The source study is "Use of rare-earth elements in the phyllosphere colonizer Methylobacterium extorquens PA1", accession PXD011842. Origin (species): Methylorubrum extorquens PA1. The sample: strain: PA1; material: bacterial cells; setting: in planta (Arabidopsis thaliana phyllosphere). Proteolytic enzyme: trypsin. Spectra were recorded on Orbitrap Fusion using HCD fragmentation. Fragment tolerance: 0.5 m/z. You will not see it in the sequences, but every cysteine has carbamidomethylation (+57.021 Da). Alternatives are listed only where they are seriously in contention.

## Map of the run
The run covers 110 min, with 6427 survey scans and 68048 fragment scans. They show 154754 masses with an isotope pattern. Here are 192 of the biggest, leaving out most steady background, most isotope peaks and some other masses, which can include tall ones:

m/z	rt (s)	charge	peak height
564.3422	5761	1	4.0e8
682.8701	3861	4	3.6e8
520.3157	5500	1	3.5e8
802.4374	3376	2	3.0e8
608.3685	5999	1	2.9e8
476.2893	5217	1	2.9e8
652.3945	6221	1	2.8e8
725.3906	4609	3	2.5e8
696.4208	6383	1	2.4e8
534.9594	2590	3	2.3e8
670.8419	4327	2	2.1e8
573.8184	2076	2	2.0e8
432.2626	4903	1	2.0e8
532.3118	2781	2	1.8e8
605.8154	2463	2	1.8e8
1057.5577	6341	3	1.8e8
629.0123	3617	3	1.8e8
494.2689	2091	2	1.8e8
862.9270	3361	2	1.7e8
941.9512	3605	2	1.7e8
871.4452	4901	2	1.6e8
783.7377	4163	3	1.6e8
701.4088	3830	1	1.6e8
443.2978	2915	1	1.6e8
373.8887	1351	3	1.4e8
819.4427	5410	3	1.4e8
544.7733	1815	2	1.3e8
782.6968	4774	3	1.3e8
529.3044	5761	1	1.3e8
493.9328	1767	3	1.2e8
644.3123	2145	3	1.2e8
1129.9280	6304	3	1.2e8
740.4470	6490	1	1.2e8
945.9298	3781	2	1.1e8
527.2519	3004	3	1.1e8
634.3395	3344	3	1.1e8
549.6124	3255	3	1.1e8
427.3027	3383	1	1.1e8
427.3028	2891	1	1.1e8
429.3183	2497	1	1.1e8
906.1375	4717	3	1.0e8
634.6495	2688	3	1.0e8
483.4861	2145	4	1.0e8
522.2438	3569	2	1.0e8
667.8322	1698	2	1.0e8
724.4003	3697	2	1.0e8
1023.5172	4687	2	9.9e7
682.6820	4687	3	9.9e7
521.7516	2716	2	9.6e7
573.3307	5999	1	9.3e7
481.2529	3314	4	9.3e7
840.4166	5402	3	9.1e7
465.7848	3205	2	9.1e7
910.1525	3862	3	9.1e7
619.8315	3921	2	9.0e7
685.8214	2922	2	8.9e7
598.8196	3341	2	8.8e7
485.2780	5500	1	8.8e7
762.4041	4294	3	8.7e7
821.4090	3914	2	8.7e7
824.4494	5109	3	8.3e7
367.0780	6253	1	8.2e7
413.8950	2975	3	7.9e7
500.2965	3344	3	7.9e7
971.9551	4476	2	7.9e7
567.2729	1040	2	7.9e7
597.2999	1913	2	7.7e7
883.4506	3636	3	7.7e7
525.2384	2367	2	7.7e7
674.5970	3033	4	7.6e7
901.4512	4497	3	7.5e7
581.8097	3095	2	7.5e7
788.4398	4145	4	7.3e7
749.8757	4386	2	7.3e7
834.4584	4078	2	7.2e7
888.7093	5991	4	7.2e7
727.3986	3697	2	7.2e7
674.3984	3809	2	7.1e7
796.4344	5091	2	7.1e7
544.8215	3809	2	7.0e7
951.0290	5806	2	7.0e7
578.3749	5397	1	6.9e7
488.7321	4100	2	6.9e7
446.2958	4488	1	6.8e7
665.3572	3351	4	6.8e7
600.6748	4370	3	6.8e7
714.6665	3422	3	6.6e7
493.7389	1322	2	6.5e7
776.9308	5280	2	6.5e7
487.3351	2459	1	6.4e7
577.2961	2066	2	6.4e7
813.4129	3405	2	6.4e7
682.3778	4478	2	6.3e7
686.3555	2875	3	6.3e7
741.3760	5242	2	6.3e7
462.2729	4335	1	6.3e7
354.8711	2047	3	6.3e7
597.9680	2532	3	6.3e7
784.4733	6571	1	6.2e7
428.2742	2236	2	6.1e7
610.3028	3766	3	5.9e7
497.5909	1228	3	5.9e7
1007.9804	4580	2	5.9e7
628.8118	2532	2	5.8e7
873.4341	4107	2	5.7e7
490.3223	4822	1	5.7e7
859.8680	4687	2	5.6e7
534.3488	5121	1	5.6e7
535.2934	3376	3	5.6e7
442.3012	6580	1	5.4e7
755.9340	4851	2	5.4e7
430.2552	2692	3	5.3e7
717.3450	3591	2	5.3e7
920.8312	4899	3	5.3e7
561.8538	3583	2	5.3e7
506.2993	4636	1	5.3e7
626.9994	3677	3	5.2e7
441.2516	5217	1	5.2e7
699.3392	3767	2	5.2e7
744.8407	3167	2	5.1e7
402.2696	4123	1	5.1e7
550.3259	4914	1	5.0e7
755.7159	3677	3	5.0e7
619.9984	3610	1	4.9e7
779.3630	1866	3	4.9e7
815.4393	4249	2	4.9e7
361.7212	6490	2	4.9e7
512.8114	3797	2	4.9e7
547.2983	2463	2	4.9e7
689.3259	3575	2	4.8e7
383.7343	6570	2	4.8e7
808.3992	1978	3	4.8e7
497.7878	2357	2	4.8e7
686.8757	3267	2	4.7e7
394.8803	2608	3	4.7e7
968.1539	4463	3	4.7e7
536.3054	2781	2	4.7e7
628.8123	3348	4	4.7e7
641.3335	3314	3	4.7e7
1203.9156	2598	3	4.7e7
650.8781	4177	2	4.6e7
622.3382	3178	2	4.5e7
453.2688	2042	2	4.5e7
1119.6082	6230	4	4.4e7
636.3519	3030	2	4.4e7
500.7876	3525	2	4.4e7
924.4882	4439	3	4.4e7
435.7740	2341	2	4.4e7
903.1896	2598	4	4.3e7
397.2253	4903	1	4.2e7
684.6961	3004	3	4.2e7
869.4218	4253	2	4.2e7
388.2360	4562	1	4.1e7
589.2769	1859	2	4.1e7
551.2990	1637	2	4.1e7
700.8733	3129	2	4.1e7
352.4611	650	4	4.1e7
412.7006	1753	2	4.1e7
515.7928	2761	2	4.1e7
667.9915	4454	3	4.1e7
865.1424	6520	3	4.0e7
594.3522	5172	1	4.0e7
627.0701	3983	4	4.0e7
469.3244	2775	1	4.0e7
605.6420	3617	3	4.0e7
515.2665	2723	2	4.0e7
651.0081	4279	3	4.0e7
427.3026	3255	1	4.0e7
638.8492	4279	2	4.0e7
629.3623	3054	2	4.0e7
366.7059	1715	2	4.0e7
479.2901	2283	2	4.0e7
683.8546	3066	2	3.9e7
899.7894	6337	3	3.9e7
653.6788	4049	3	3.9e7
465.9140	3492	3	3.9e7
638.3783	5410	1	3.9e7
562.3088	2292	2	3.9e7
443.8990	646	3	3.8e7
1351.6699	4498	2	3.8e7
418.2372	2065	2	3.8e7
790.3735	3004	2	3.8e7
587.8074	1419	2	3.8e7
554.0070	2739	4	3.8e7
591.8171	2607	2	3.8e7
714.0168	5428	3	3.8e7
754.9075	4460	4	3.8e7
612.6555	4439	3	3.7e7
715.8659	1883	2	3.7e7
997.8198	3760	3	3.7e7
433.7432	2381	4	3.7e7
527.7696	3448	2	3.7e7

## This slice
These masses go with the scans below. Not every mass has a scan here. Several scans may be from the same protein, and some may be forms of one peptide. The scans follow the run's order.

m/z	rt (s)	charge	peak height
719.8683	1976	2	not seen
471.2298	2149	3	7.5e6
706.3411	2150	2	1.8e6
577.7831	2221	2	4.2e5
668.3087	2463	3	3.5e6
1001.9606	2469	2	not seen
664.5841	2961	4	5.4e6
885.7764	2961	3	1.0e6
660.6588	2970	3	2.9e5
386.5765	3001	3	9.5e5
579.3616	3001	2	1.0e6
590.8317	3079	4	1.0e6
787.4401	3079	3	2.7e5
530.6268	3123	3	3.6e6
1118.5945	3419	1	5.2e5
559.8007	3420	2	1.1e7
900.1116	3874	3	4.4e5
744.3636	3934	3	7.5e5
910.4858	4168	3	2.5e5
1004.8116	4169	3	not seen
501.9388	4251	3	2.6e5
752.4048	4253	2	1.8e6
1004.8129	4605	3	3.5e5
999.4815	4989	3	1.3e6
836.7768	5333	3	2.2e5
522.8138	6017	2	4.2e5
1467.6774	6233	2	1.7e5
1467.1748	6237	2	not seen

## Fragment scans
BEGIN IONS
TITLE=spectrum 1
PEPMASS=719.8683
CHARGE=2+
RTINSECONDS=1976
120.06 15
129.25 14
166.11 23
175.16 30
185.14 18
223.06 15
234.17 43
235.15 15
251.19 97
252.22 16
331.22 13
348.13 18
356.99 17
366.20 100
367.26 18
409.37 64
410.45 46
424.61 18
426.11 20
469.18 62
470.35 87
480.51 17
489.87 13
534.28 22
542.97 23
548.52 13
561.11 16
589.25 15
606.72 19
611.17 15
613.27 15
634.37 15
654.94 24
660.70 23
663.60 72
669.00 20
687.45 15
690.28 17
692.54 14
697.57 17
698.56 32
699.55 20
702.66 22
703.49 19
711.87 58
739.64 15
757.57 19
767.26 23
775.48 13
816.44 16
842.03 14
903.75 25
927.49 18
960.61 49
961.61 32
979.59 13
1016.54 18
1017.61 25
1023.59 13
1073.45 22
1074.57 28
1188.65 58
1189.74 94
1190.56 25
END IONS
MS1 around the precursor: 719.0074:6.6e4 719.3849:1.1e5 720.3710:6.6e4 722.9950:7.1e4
Sequence: LHDIGNTVEEGVR [confident]
From: Orotidine 5'-phosphate decarboxylase (pyrF, A0A2N9AUU1, Methylorubrum extorquens)
Marked peaks:
175.16	y1
251.19	b2
331.22	y3
348.13	b3-H2O
366.20	b3
367.26	b3 iso1
589.25	y5
663.60	y12++
960.61	y9
961.61	y9 iso1
979.59	b9
1073.45	y10
1188.65	y11

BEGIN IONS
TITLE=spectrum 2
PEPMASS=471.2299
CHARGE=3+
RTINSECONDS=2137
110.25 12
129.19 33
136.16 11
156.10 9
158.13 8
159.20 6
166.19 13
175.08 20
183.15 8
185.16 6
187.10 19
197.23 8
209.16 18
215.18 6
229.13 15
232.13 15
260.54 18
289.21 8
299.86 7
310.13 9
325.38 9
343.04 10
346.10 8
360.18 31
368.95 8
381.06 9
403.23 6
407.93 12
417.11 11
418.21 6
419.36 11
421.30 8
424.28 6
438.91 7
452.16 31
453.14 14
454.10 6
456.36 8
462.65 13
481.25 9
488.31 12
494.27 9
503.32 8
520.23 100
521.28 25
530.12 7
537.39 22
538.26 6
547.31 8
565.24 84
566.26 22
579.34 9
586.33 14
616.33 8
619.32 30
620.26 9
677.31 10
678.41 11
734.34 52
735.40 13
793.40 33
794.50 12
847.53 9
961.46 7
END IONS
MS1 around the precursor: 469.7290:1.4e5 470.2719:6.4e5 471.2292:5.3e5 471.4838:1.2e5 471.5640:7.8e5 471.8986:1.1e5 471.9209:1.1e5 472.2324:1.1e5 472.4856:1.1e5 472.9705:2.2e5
Sequence: AHGDALLDVCQGR [confident]
From: CYTH domain-containing protein (Mchl_0832, B7L0M7, Methylorubrum extorquens)
Marked peaks:
158.13	y1-NH3
175.08	y1
209.16	b2
215.18	y2-NH3
232.13	y2
310.13	y5++
360.18	y3
381.06	b4
452.16	b5
520.23	y4
521.28	y4 iso1
547.31	b6-H2O
565.24	b6
566.26	b6 iso1
619.32	y5
620.26	y5 iso1
678.41	b7
734.34	y6
735.40	y6 iso1
793.40	b8
794.50	b8 iso1
847.53	y7

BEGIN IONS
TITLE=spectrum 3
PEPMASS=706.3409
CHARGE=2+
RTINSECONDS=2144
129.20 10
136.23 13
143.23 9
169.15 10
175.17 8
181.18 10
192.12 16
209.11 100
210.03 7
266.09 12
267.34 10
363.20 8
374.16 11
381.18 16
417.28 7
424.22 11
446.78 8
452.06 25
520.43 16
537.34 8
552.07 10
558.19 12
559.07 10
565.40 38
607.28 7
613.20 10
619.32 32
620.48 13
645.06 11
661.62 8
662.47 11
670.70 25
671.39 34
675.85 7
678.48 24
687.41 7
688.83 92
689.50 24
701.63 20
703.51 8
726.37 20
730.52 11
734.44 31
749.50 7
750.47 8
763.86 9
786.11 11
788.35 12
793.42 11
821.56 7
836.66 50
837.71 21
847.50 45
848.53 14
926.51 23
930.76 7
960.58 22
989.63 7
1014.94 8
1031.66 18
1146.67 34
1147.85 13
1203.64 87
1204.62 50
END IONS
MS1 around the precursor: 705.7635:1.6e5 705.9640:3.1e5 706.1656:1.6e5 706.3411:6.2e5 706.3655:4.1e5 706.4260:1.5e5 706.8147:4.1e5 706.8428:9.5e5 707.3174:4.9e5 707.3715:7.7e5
Same neutral mass as scan 2, at another charge and at about the same time. The peaks in common include that scan's b6, b7, b8, y1, y4, y5, y6 and y7.
Sequence: AHGDALLDVCQGR [confident]
From: CYTH domain-containing protein (Mchl_0832, B7L0M7, Methylorubrum extorquens)
Marked peaks:
175.17	y1
181.18	a2
192.12	b2-NH3
209.11	b2
266.09	b3
363.20	b4-H2O
381.18	b4
424.22	a5 or y7++
446.78	b9++
520.43	y4
537.34	a6
565.40	b6
619.32	y5
620.48	y5 iso1
678.48	b7
734.44	y6
793.42	b8
847.50	y7
848.53	y7 iso1
960.58	y8
1031.66	y9
1146.67	y10
1147.85	y10 iso1
1203.64	y11
1204.62	y11 iso1

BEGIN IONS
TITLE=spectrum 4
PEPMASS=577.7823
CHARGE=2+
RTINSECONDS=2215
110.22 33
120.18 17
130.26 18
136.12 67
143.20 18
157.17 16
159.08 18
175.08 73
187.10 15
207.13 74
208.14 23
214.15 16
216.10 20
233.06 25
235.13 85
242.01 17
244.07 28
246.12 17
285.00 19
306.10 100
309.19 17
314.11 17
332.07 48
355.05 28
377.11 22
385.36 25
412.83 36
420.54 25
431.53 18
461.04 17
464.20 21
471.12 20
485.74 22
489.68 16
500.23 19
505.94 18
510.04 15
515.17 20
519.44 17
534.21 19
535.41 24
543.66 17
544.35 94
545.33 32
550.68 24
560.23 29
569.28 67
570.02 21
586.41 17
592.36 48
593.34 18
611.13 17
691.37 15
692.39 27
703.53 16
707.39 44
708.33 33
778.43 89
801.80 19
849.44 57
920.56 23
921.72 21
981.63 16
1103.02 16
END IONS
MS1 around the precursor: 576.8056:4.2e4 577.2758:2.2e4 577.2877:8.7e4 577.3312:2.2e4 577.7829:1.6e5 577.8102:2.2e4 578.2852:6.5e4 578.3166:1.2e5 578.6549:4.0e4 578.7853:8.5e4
Sequence: AYAAAN(deam)GAAFAR [confident]
From: Orotidine 5'-phosphate decarboxylase (pyrF, A0A2N9AUU1, Methylorubrum extorquens)
Marked peaks:
120.18	Imm-F
136.12	Imm-Y
157.17	y1-H2O
175.08	y1
207.13	a2
235.13	b2
246.12	y2
306.10	b3
377.11	b4
461.04	y10++
464.20	y4
535.41	y5
592.36	y6
593.34	y6 iso1
691.37	b8
707.39	y7
778.43	y8
849.44	y9
920.56	y10

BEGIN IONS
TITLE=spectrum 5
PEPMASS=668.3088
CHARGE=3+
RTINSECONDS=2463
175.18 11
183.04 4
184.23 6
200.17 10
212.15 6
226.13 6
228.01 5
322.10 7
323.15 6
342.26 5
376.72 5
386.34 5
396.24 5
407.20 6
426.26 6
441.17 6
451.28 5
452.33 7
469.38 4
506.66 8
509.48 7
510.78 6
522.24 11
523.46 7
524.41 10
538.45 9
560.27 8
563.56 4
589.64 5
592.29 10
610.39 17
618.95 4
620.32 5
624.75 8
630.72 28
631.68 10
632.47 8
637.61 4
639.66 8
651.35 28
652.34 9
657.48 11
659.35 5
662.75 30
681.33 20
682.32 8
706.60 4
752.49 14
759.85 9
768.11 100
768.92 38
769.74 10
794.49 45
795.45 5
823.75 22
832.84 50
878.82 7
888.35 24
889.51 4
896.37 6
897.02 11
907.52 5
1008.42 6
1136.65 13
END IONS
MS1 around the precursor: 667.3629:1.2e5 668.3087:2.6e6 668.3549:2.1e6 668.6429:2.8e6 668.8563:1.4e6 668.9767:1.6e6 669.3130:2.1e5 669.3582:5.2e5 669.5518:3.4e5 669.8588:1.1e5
Sequence: NPQEPGRDEEVTEAFER [confident]
From: CYTH domain-containing protein (Mchl_0832, B7L0M7, Methylorubrum extorquens)
Marked peaks:
175.18	y1
184.23	a2
212.15	b2
322.10	b3-H2O
376.72	y6++
426.26	y7++
469.38	b4
522.24	y4
630.72	y16+++
651.35	y5
652.34	y5 iso1
662.75	parent-H2O+++
752.49	y6
768.11	y13++
832.84	y14++
896.37	y15++

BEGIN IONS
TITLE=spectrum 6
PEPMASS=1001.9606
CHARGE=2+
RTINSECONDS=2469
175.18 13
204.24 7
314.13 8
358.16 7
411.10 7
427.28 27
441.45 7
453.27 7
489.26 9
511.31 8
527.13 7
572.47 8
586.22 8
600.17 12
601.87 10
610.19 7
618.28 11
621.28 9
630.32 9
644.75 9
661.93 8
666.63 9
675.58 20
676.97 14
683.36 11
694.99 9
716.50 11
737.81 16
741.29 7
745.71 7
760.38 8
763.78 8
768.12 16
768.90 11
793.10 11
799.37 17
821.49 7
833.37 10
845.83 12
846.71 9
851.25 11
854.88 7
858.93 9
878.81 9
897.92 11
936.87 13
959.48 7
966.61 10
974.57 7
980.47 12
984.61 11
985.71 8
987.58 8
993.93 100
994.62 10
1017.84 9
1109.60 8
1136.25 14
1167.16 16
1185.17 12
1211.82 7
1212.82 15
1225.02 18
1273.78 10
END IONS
Sequence: NPQEPGRDEEVTEAFER [confident]
From: CYTH domain-containing protein (Mchl_0832, B7L0M7, Methylorubrum extorquens)
Marked peaks:
175.18	y1
676.97	b12++
833.37	y7-H2O
851.25	y7
980.47	y8
993.93	parent-NH3++
1109.60	y9

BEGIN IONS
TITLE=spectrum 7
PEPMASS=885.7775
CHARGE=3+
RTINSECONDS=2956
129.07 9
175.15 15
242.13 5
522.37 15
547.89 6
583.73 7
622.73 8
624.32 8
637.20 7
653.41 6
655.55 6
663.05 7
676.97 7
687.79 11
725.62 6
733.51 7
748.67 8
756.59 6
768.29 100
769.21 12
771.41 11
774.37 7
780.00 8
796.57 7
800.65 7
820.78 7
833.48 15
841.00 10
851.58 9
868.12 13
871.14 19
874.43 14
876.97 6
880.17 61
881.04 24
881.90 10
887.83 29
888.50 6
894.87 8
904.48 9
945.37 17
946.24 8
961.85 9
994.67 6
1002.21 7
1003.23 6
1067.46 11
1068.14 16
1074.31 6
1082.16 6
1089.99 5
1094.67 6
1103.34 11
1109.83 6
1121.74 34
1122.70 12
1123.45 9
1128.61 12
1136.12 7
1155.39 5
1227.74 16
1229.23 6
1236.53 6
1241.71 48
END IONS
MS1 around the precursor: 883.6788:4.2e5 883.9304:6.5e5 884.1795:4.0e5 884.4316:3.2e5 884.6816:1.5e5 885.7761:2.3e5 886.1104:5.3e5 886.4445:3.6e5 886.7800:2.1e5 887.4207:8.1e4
Compared with scan 5, the neutral mass is about 652.41 Da heavier. The peaks in common include scan 5's y1, y4 and y13++. Moved by the same mass: scan 5's b4 to 1121.74 (b11 here).
Sequence: ALGAAIRNPQEPGRDEEVTEAFER [confident]
From: CYTH domain-containing protein (Mchl_0832, B7L0M7, Methylorubrum extorquens)
Marked peaks:
175.15	y1
242.13	b3
522.37	y4
653.41	b7
768.29	y13++
833.48	y7-H2O
851.58	y7
880.17	parent-H2O+++
945.37	y16++
1002.21	y17++
1067.46	b20++
1103.34	b21++
1121.74	b11
1122.70	b11 iso1

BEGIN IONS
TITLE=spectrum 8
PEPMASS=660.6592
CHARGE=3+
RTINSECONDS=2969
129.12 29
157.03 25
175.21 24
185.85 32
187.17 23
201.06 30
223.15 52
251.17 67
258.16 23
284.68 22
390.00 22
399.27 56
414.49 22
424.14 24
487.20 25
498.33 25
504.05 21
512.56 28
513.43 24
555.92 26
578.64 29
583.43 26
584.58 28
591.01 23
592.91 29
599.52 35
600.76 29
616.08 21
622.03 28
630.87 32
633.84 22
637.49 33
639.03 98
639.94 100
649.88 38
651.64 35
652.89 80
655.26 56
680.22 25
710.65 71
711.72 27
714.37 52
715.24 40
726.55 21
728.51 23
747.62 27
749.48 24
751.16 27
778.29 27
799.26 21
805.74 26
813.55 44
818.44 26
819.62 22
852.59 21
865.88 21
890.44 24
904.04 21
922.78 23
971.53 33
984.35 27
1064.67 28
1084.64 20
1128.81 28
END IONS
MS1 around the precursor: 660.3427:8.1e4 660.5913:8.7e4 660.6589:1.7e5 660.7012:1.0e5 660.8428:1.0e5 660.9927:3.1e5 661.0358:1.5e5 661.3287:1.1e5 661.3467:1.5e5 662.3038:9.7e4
Sequence: HLTVDAASGEGEVMALSHR [confident]
From: Aminodeoxychorismate/anthranilate synthase component II (KEC54_22025, A0AAX3WC43, Methylorubrum extorquens)
Marked peaks:
175.21	y1
223.15	a2
251.17	b2
399.27	y3
555.92	y10-H2O++
583.43	y5
584.58	b12++ or y11-H2O++
633.84	b13++
714.37	y6
813.55	y7
852.59	b9

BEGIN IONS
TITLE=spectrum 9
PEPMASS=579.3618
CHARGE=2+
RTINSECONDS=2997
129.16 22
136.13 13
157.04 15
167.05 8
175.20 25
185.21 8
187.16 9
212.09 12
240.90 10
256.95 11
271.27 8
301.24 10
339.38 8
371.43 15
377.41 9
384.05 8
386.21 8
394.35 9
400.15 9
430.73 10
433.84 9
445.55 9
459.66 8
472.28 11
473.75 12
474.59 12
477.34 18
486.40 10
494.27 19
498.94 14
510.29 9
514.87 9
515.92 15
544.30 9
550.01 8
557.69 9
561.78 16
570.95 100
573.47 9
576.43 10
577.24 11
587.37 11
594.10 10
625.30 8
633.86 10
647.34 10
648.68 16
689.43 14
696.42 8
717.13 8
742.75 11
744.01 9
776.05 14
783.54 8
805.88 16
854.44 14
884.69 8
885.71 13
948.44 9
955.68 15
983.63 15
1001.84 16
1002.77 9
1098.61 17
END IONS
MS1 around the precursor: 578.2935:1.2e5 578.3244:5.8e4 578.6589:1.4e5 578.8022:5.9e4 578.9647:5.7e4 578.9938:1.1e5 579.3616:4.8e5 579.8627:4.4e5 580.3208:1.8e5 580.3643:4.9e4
Sequence: RFLVAPSLVR [confident]
From: CYTH domain-containing protein (Mchl_0832, B7L0M7, Methylorubrum extorquens)
Marked peaks:
129.16	a1
157.04	y1-H2O
175.20	y1
371.43	y7++
386.21	b7++
400.15	b3-NH3
587.37	b5
625.30	y6-NH3
854.44	y8
884.69	b8
983.63	b9

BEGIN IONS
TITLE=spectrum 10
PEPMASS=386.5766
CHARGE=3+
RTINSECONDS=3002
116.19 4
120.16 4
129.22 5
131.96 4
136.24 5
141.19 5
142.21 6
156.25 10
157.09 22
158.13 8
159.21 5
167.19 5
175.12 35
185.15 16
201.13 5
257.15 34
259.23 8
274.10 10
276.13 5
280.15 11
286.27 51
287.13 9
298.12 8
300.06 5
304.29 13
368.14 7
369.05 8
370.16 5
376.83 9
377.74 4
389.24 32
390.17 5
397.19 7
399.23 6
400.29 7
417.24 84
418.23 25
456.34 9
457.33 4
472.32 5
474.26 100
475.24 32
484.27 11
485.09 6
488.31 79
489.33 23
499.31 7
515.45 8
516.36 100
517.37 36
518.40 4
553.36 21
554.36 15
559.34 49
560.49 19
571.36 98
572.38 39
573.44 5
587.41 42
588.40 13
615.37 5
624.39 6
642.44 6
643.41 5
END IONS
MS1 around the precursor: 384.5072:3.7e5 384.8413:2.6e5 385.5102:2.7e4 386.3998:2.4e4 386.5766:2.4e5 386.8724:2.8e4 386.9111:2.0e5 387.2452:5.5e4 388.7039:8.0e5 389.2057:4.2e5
Sequence: RFLVAPSLVR [confident]
From: CYTH domain-containing protein (Mchl_0832, B7L0M7, Methylorubrum extorquens)
Marked peaks:
120.16	Imm-F
157.09	y1-H2O
175.12	y1
274.10	y2
286.27	y5++
304.29	b2
389.24	a3
399.23	b3-H2O
400.29	b3-NH3
417.24	b3
418.23	b3 iso1
456.34	y4-H2O
474.26	y4
475.24	y4 iso1
499.31	b4-NH3
516.36	b4
517.37	b4 iso1
553.36	y5-H2O
571.36	y5
572.38	y5 iso1
587.41	b5
588.40	b5 iso1
642.44	y6

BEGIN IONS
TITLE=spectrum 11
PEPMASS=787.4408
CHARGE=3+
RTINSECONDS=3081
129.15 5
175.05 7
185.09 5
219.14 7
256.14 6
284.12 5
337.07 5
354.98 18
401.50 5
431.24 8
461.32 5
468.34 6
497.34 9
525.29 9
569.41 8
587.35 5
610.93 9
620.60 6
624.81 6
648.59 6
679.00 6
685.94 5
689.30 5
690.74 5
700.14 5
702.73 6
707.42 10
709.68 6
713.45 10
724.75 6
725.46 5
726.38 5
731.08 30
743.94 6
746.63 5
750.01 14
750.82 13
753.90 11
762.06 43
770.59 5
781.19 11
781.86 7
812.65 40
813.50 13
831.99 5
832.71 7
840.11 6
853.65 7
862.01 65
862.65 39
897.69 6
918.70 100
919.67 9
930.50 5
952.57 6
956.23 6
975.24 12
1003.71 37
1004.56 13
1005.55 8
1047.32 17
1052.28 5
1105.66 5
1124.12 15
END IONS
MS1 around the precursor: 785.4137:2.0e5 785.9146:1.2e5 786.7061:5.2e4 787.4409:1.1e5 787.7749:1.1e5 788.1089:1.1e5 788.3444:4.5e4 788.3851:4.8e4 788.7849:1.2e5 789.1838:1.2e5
Sequence: IGPSGLIVTPGIRPAGAEAGDQKR [confident]
From: Orotidine 5'-phosphate decarboxylase (pyrF, A0A2N9AUU1, Methylorubrum extorquens)
Marked peaks:
175.05	y1
337.07	b4-H2O
354.98	b4
431.24	y3
525.29	b6
713.45	y14++
731.08	y22+++
750.01	y23+++
762.06	y15++
812.65	y16++
862.01	y17++
918.70	y18++
975.24	y19++
1003.71	y20++
1047.32	y21++
1105.66	b12
1124.12	y23++

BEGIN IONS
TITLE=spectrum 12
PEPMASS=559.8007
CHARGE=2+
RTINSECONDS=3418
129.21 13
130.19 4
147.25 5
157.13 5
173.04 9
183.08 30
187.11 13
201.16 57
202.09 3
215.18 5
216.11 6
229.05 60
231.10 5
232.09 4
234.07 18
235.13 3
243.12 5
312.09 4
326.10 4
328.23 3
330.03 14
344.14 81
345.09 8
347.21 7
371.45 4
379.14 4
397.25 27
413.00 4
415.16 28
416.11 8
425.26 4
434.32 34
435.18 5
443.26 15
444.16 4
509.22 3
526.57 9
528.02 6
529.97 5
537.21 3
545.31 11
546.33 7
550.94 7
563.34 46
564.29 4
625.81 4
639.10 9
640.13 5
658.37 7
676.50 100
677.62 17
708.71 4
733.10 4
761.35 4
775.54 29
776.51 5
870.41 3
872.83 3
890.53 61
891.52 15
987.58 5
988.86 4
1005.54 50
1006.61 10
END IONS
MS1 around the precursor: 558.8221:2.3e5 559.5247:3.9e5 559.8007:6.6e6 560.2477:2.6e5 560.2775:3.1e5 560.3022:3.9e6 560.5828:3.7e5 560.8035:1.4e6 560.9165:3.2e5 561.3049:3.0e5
Sequence: IDDVIESLSK [confident]
From: CYTH domain-containing protein (Mchl_0832, B7L0M7, Methylorubrum extorquens)
Marked peaks:
129.21	y1-H2O
147.25	y1
201.16	a2
216.11	y2-H2O
229.05	b2
234.07	y2
326.10	b3-H2O
344.14	b3
347.21	y3
415.16	a4
425.26	b4-H2O
434.32	y4
435.18	y4 iso1
443.26	b4
444.16	b4 iso1
545.31	y5-H2O
550.94	parent-H2O++
563.34	y5
564.29	y5 iso1
658.37	y6-H2O
676.50	y6
677.62	y6 iso1
775.54	y7
776.51	y7 iso1
890.53	y8
891.52	y8 iso1
987.58	y9-H2O
1005.54	y9
1006.61	y9 iso1

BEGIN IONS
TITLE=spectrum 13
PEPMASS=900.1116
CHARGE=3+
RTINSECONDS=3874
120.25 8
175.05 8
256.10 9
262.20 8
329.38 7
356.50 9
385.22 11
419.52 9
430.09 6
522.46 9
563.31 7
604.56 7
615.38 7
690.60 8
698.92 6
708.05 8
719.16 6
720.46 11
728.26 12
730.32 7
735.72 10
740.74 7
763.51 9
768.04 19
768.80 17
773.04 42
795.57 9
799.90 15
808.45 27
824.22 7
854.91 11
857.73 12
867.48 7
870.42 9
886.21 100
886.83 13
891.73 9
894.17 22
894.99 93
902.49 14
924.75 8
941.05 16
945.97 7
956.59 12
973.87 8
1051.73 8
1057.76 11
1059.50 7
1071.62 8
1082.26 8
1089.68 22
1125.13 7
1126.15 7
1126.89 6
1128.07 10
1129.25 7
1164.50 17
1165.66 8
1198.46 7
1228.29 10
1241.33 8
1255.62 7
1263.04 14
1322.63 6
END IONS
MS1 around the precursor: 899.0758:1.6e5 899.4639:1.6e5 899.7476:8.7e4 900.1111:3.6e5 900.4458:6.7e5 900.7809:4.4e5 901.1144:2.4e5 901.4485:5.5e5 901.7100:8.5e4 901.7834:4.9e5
Sequence: no peptide assigned

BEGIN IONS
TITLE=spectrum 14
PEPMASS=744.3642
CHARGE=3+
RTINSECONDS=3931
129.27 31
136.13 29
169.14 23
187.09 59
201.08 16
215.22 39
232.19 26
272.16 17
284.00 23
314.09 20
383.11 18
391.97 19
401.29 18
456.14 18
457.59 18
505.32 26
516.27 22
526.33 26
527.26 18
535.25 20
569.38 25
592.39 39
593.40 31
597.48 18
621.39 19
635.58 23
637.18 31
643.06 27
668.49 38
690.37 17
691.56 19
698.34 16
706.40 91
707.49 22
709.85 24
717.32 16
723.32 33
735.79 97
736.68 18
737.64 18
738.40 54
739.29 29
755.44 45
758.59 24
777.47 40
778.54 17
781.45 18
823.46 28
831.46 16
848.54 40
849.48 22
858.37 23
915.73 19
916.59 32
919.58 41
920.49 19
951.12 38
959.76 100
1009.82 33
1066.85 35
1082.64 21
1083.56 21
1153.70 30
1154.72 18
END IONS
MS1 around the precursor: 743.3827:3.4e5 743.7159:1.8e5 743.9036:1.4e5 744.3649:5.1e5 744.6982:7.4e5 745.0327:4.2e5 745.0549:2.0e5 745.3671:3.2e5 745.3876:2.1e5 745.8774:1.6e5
Sequence: VDVSDAEAYKAYAAANGAAFAR [confident]
From: Orotidine 5'-phosphate decarboxylase (pyrF, A0A2N9AUU1, Methylorubrum extorquens)
Marked peaks:
136.13	Imm-Y
187.09	a2
215.22	b2
401.29	b4
516.27	b5
535.25	y5
569.38	b6-H2O
592.39	y6
698.34	b7-H2O
706.40	y7
707.49	y7 iso1
723.32	y14++
738.40	parent-H2O+++
758.59	y15++
777.47	y8
778.54	y8 iso1
831.46	y9-NH3
848.54	y9
849.48	y9 iso1
858.37	y17++
919.58	y10
920.49	y10 iso1
959.76	y19++
1066.85	y21++
1082.64	y11
1153.70	y12
1154.72	y12 iso1

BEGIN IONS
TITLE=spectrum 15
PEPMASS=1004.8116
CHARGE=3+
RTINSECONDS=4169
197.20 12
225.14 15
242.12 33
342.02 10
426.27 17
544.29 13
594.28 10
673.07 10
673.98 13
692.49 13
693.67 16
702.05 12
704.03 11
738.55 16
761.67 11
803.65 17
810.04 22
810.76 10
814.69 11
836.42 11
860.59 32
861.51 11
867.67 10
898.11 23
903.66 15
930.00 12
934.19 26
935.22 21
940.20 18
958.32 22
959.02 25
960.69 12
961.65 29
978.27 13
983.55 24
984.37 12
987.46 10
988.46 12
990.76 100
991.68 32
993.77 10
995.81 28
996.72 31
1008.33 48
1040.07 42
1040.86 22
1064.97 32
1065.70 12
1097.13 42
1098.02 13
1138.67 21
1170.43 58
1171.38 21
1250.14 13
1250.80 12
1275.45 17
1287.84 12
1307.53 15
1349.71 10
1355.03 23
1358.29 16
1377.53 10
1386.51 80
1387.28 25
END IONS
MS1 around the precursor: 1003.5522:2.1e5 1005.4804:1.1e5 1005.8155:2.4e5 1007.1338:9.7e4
Sequence: LQGTNCFLVLM(ox)TGSEGAMAEERTEVPR [fairly confident]
From: CYTH domain-containing protein (Mchl_0832, B7L0M7, Methylorubrum extorquens)
Marked peaks:
225.14	b2-NH3
242.12	b2
810.04	y15++
860.59	y16++
934.19	y17++
990.76	y18++
1040.07	y19++
1170.43	y21++
1250.14	y22++
1307.53	y23++
1386.51	y25++

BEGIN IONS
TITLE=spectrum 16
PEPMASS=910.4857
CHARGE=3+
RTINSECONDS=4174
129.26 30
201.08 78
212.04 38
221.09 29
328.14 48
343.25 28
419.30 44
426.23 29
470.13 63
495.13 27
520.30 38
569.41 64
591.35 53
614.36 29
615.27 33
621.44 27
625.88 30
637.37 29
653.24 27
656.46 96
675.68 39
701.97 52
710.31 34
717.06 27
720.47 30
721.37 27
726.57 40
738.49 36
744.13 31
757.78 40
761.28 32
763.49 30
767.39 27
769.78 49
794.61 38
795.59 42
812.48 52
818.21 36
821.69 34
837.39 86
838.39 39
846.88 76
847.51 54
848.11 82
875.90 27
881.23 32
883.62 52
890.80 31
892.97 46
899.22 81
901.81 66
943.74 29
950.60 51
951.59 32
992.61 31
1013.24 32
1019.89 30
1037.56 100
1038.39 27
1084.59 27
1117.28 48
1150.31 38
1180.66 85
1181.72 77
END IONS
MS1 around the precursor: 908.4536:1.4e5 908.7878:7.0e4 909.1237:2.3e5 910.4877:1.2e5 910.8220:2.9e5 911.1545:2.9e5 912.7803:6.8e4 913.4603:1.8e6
Sequence: ARNPEAVVISPGPCTPAEAGVSLPAIR [fairly confident]
From: Aminodeoxychorismate/anthranilate synthase component II (KEC54_22025, A0AAX3WC43, Methylorubrum extorquens)
Marked peaks:
419.30	b8++
569.41	y5
656.46	y6
720.47	b7-H2O
738.49	b7
769.78	y15++
812.48	y8
837.39	b8
838.39	b8 iso1
846.88	y17++
883.62	y9
890.80	y18++
950.60	b9
951.59	b9 iso1
1037.56	b10 or b21++
1180.66	y12
1181.72	y12 iso1

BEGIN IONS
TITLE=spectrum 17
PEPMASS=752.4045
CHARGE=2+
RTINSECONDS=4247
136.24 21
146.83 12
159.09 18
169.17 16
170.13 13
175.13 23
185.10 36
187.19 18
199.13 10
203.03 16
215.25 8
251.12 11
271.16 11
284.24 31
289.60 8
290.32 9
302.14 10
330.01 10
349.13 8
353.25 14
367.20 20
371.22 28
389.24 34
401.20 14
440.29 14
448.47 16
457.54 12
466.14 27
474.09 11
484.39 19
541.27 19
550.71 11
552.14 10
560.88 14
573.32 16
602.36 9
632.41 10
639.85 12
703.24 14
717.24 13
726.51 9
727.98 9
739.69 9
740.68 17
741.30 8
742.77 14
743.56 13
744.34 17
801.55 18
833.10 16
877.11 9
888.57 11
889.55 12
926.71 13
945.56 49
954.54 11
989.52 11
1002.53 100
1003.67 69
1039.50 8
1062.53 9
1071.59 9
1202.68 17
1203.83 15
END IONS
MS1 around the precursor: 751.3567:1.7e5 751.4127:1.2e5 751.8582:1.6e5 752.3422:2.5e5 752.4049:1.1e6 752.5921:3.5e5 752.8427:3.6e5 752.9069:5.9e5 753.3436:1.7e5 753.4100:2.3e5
Sequence: TTVSLGGSVEALVDR [confident]
From: CYTH domain-containing protein (Mchl_0832, B7L0M7, Methylorubrum extorquens)
Marked peaks:
175.13	y1 or a2
185.10	b2-H2O
203.03	b2
284.24	b3-H2O
302.14	b3
371.22	b4-H2O or y3-H2O
389.24	y3 or b4
401.20	y7++
484.39	b5-H2O or y4-H2O
541.27	b6-H2O
573.32	y5
703.24	b8
801.55	y7
888.57	y8
945.56	y9
1002.53	y10
1003.67	y10 iso1
1202.68	y12
1203.83	y12 iso1

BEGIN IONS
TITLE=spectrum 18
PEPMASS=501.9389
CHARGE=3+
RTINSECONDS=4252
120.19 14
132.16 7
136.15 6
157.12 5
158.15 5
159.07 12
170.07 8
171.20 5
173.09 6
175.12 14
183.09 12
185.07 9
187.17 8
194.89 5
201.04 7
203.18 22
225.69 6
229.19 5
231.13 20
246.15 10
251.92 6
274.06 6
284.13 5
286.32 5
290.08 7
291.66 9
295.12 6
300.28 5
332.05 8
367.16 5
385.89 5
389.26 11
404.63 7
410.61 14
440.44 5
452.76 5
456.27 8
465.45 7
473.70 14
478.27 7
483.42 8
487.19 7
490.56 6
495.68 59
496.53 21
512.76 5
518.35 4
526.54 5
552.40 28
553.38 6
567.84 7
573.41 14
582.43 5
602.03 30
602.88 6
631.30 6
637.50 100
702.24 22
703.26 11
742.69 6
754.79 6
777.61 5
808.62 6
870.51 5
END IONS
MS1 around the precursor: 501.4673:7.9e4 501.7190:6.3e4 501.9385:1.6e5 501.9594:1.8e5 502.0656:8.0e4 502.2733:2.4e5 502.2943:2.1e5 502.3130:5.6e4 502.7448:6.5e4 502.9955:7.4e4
Sequence: TTVSLGGSVEALVDR [confident]
From: CYTH domain-containing protein (Mchl_0832, B7L0M7, Methylorubrum extorquens)
Marked peaks:
157.12	y1-H2O
158.15	y1-NH3
175.12	y1
185.07	b2-H2O
203.18	b2
389.26	y3 or b4
473.70	y9++
495.68	parent-H2O+++
573.41	y5
602.03	y12++
702.24	y14++ or y6
870.51	y8-H2O

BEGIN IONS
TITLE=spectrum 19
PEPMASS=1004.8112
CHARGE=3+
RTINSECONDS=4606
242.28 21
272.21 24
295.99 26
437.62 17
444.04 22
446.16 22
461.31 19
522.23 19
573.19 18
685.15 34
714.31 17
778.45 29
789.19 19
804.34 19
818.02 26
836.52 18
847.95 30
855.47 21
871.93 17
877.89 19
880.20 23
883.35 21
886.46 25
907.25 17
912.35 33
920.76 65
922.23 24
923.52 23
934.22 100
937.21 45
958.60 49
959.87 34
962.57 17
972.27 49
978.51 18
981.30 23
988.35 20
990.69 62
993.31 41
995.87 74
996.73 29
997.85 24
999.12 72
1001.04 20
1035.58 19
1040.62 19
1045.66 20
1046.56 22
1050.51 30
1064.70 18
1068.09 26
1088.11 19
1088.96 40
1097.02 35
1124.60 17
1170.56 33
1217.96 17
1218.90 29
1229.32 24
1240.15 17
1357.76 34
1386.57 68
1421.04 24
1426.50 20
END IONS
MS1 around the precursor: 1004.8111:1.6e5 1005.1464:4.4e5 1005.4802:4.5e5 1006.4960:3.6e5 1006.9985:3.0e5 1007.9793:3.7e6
Same precursor as scan 15, but 7 min later. A modification may sit on another residue here, which would move the fragments between the two sites. The peaks in common include that scan's b2, y17++, y18++, y21++ and y25++.
Sequence: LQGTNCFLVLMTGSEGAM(ox)AEERTEVPR [leaning]; or LQGTNCFLVLM(ox)TGSEGAMAEERTEVPR [doubtful]
From: CYTH domain-containing protein (Mchl_0832, B7L0M7, Methylorubrum extorquens)
Marked peaks, taking the likeliest candidate:
242.28	b2
272.21	y2
444.04	y7++
789.19	y14++
804.34	b7-NH3
818.02	y15++
871.93	y23+++
886.46	y7
934.22	y17++
990.69	y18++
999.12	parent-H2O+++
1097.02	y20++
1170.56	y21++
1357.76	y24++
1386.57	y25++

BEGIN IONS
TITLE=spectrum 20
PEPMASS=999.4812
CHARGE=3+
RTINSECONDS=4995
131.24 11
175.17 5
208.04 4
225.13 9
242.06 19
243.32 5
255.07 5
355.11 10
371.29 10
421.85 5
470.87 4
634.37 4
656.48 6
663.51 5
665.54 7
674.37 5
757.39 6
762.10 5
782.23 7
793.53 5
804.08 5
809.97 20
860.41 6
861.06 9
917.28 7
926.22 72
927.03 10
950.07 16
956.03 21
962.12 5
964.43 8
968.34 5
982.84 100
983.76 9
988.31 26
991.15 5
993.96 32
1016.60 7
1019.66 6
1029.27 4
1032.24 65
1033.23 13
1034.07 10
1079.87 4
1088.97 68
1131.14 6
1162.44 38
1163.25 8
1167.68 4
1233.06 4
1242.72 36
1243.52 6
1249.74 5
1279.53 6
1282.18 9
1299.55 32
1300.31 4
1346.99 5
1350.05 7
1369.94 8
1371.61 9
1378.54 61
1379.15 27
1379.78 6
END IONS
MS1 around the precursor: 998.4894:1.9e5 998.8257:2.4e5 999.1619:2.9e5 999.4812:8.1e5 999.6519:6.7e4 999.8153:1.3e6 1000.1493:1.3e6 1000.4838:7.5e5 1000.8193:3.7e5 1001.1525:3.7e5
Compared with scan 15, this peptide measures about 15.99 Da lighter. Recurring here: that scan's b2 and y15++. Shifted by that mass, divided by the ion's charge: that scan's y17++ to 926.22, y18++ to 982.84, y19++ to 1032.24, y21++ to 1162.44, y23++ to 1299.55.
Sequence: LQGTNCFLVLMTGSEGAMAEERTEVPR [confident]
From: CYTH domain-containing protein (Mchl_0832, B7L0M7, Methylorubrum extorquens)
Marked peaks:
175.17	y1
225.13	b2-NH3
242.06	b2
255.07	y2-NH3
371.29	y3
674.37	b6
757.39	y6
809.97	y15++
926.22	y17++
956.03	b18++
982.84	y18++
1032.24	y19++
1088.97	y20++
1162.44	y21++
1233.06	y22-H2O++
1299.55	y23++
1378.54	b12 or y25++

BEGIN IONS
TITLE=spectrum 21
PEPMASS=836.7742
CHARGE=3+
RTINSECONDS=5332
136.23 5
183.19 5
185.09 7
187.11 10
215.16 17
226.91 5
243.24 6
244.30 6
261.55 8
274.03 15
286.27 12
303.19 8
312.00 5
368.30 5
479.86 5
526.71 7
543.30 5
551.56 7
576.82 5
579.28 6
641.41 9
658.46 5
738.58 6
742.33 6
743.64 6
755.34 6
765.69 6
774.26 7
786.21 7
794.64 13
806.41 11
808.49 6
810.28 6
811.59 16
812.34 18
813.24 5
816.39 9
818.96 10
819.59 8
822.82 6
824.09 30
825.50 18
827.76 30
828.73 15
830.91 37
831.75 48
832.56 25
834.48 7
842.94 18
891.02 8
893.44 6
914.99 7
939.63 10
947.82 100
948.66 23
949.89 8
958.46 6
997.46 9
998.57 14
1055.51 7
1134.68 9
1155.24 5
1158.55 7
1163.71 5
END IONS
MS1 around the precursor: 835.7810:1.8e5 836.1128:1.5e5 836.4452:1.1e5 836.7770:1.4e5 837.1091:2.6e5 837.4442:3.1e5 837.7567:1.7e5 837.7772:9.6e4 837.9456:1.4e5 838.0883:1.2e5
Sequence: ELSGEVPILGVCLGHQAIGAAFGGR [tentative]
From: Aminodeoxychorismate/anthranilate synthase component II (KEC54_22025, A0AAX3WC43, Methylorubrum extorquens), if the peptide is right
Marked peaks:
215.16	a2 or y2-NH3
243.24	b2
786.21	y16++
819.59	y9
825.50	b8
830.91	parent-H2O+++
842.94	y17++
947.82	y19++
997.46	y20++

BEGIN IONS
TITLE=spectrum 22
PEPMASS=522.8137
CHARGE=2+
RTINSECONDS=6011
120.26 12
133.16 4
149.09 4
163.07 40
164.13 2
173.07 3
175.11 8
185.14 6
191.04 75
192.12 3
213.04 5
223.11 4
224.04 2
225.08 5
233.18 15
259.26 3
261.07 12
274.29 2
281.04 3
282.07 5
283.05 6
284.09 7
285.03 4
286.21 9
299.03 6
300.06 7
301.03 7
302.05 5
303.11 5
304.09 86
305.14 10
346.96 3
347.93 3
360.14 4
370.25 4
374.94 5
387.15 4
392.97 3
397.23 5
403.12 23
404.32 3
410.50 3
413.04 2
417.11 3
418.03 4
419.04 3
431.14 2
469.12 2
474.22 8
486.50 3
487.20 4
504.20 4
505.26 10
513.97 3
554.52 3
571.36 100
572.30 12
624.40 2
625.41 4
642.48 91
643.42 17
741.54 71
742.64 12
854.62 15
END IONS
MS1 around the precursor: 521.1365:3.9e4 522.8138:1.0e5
Against scan 10, the neutral mass is about 113.10 Da lighter. The peaks in common include that scan's y1, y2, y5 and y6. Moved by the same mass: that scan's b2 to 191.04 (b1 here), b3 to 304.09 (b2 here), b4 to 403.12 (b3 here).
Sequence: (carb)-FLVAPSLVR [fairly confident]
From: CYTH domain-containing protein (Mchl_0832, B7L0M7, Methylorubrum extorquens)
Marked peaks:
120.26	Imm-F
163.07	a1
175.11	y1
191.04	b1
274.29	y2
286.21	b2-H2O or y5++
304.09	b2
370.25	y3-NH3
387.15	y3
403.12	b3
571.36	y5
572.30	y5 iso1
624.40	y6-H2O
625.41	y6-NH3
642.48	y6
643.42	y6 iso1
741.54	y7
742.64	y7 iso1
854.62	y8

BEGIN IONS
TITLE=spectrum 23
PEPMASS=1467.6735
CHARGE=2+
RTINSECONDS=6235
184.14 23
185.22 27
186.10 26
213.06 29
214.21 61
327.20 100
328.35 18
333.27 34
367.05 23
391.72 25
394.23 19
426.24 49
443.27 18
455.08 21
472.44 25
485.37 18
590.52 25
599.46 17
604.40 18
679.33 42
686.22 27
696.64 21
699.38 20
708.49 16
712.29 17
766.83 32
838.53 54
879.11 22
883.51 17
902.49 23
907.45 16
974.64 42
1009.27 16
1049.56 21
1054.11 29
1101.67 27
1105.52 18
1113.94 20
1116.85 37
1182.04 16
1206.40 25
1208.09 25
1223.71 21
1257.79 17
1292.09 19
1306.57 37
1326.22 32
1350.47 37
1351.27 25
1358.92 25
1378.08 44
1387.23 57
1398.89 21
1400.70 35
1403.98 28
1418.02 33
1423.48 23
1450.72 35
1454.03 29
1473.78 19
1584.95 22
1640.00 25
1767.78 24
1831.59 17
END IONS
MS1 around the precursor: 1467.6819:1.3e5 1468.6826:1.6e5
Sequence: NVIVEFPSYDDALACWN(deam)SDLYQSAR [doubtful]; or NVIVEFPSYDDALACWNSDLYQ(deam)SAR [doubtful]
From: Orotidine 5'-phosphate decarboxylase (pyrF, A0A2N9AUU1, Methylorubrum extorquens), if the peptide is right
Marked peaks, taking the likeliest candidate:
214.21	b2
327.20	b3
333.27	y3
426.24	b4
443.27	y4-H2O
1049.56	b9
1116.85	y19++
1350.47	b12
1351.27	b12 iso1
1400.70	y11
1584.95	y13

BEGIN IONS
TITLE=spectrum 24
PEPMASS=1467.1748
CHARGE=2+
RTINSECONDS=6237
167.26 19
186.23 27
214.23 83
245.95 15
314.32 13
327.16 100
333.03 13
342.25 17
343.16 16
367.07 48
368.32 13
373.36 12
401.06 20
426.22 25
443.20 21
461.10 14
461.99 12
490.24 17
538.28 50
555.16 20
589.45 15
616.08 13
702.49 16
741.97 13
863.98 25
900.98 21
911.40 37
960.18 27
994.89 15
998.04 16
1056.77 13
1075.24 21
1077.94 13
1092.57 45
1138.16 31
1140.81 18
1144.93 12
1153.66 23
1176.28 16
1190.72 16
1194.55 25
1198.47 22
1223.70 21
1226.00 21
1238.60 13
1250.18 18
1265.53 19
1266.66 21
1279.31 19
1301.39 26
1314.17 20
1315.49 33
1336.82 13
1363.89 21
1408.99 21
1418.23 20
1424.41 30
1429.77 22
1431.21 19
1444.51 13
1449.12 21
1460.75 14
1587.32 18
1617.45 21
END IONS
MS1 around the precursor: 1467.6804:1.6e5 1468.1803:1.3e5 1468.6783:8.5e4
Sequence: NVIVEFPSYDDALACWNSDLYQSAR [fairly confident]
From: Orotidine 5'-phosphate decarboxylase (pyrF, A0A2N9AUU1, Methylorubrum extorquens)
Marked peaks:
186.23	a2
214.23	b2
245.95	y2
327.16	b3
333.03	y3
426.22	b4
443.20	y4-H2O
461.10	y4
538.28	b5-NH3
555.16	b5
702.49	b6
1279.31	b11

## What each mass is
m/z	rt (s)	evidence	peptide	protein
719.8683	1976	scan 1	LHDIGNTVEEGVR	pyrF
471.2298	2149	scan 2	AHGDALLDVCQGR	CYTH domain-containing protein (B7L0M7)
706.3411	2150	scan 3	AHGDALLDVCQGR	CYTH domain-containing protein (B7L0M7)
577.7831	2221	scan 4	AYAAAN(deam)GAAFAR	pyrF
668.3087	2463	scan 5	NPQEPGRDEEVTEAFER	CYTH domain-containing protein (B7L0M7)
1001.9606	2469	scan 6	NPQEPGRDEEVTEAFER	CYTH domain-containing protein (B7L0M7)
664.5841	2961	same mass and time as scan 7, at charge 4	ALGAAIRNPQEPGRDEEVTEAFER	CYTH domain-containing protein (B7L0M7)
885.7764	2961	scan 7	ALGAAIRNPQEPGRDEEVTEAFER	CYTH domain-containing protein (B7L0M7)
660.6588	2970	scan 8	HLTVDAASGEGEVMALSHR	Aminodeoxychorismate/anthranilate synthase component II (A0AAX3WC43)
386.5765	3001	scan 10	RFLVAPSLVR	CYTH domain-containing protein (B7L0M7)
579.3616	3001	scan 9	RFLVAPSLVR	CYTH domain-containing protein (B7L0M7)
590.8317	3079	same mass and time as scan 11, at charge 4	IGPSGLIVTPGIRPAGAEAGDQKR	pyrF
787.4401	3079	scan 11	IGPSGLIVTPGIRPAGAEAGDQKR	pyrF
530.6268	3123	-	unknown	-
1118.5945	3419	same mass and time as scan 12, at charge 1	IDDVIESLSK	CYTH domain-containing protein (B7L0M7)
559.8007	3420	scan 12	IDDVIESLSK	CYTH domain-containing protein (B7L0M7)
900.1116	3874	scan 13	unknown	-
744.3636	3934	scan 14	VDVSDAEAYKAYAAANGAAFAR	pyrF
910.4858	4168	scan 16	ARNPEAVVISPGPCTPAEAGVSLPAIR	Aminodeoxychorismate/anthranilate synthase component II (A0AAX3WC43)
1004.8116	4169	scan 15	LQGTNCFLVLM(ox)TGSEGAMAEERTEVPR	CYTH domain-containing protein (B7L0M7)
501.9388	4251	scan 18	TTVSLGGSVEALVDR	CYTH domain-containing protein (B7L0M7)
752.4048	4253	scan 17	TTVSLGGSVEALVDR	CYTH domain-containing protein (B7L0M7)
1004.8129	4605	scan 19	LQGTNCFLVLMTGSEGAM(ox)AEERTEVPR (site uncertain)	CYTH domain-containing protein (B7L0M7)
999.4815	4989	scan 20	LQGTNCFLVLMTGSEGAMAEERTEVPR	CYTH domain-containing protein (B7L0M7)
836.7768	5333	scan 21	ELSGEVPILGVCLGHQAIGAAFGGR (only a guess)	Aminodeoxychorismate/anthranilate synthase component II (A0AAX3WC43), if the peptide is right
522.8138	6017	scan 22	(carb)-FLVAPSLVR	CYTH domain-containing protein (B7L0M7)
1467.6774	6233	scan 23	NVIVEFPSYDDALACWN(deam)SDLYQSAR (only a guess)	pyrF, if the peptide is right
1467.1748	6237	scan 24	NVIVEFPSYDDALACWNSDLYQSAR	pyrF

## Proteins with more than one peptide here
- Scans 1, 4, 11, 14 and 24: 5 peptides of Orotidine 5'-phosphate decarboxylase (pyrF, A0A2N9AUU1, Methylorubrum extorquens). These scans cover residues 68-80, 168-191, 244-265 and 288-312 of its 348 residues. Scan 23 may belong here too.
- Scans 2, 3, 5, 6, 7, 9, 10, 12, 15, 17, 18, 19, 20 and 22: 8 peptides of CYTH domain-containing protein (Mchl_0832, B7L0M7, Methylorubrum extorquens). These scans cover residues 6-15, 43-82, 88-102 and 307-340 of its 351 residues.
- Scans 8 and 16: 2 peptides of Aminodeoxychorismate/anthranilate synthase component II (KEC54_22025, A0AAX3WC43, Methylorubrum extorquens). These scans cover residues 41-67 and 141-159 of its 209 residues. Scan 21 may belong here too.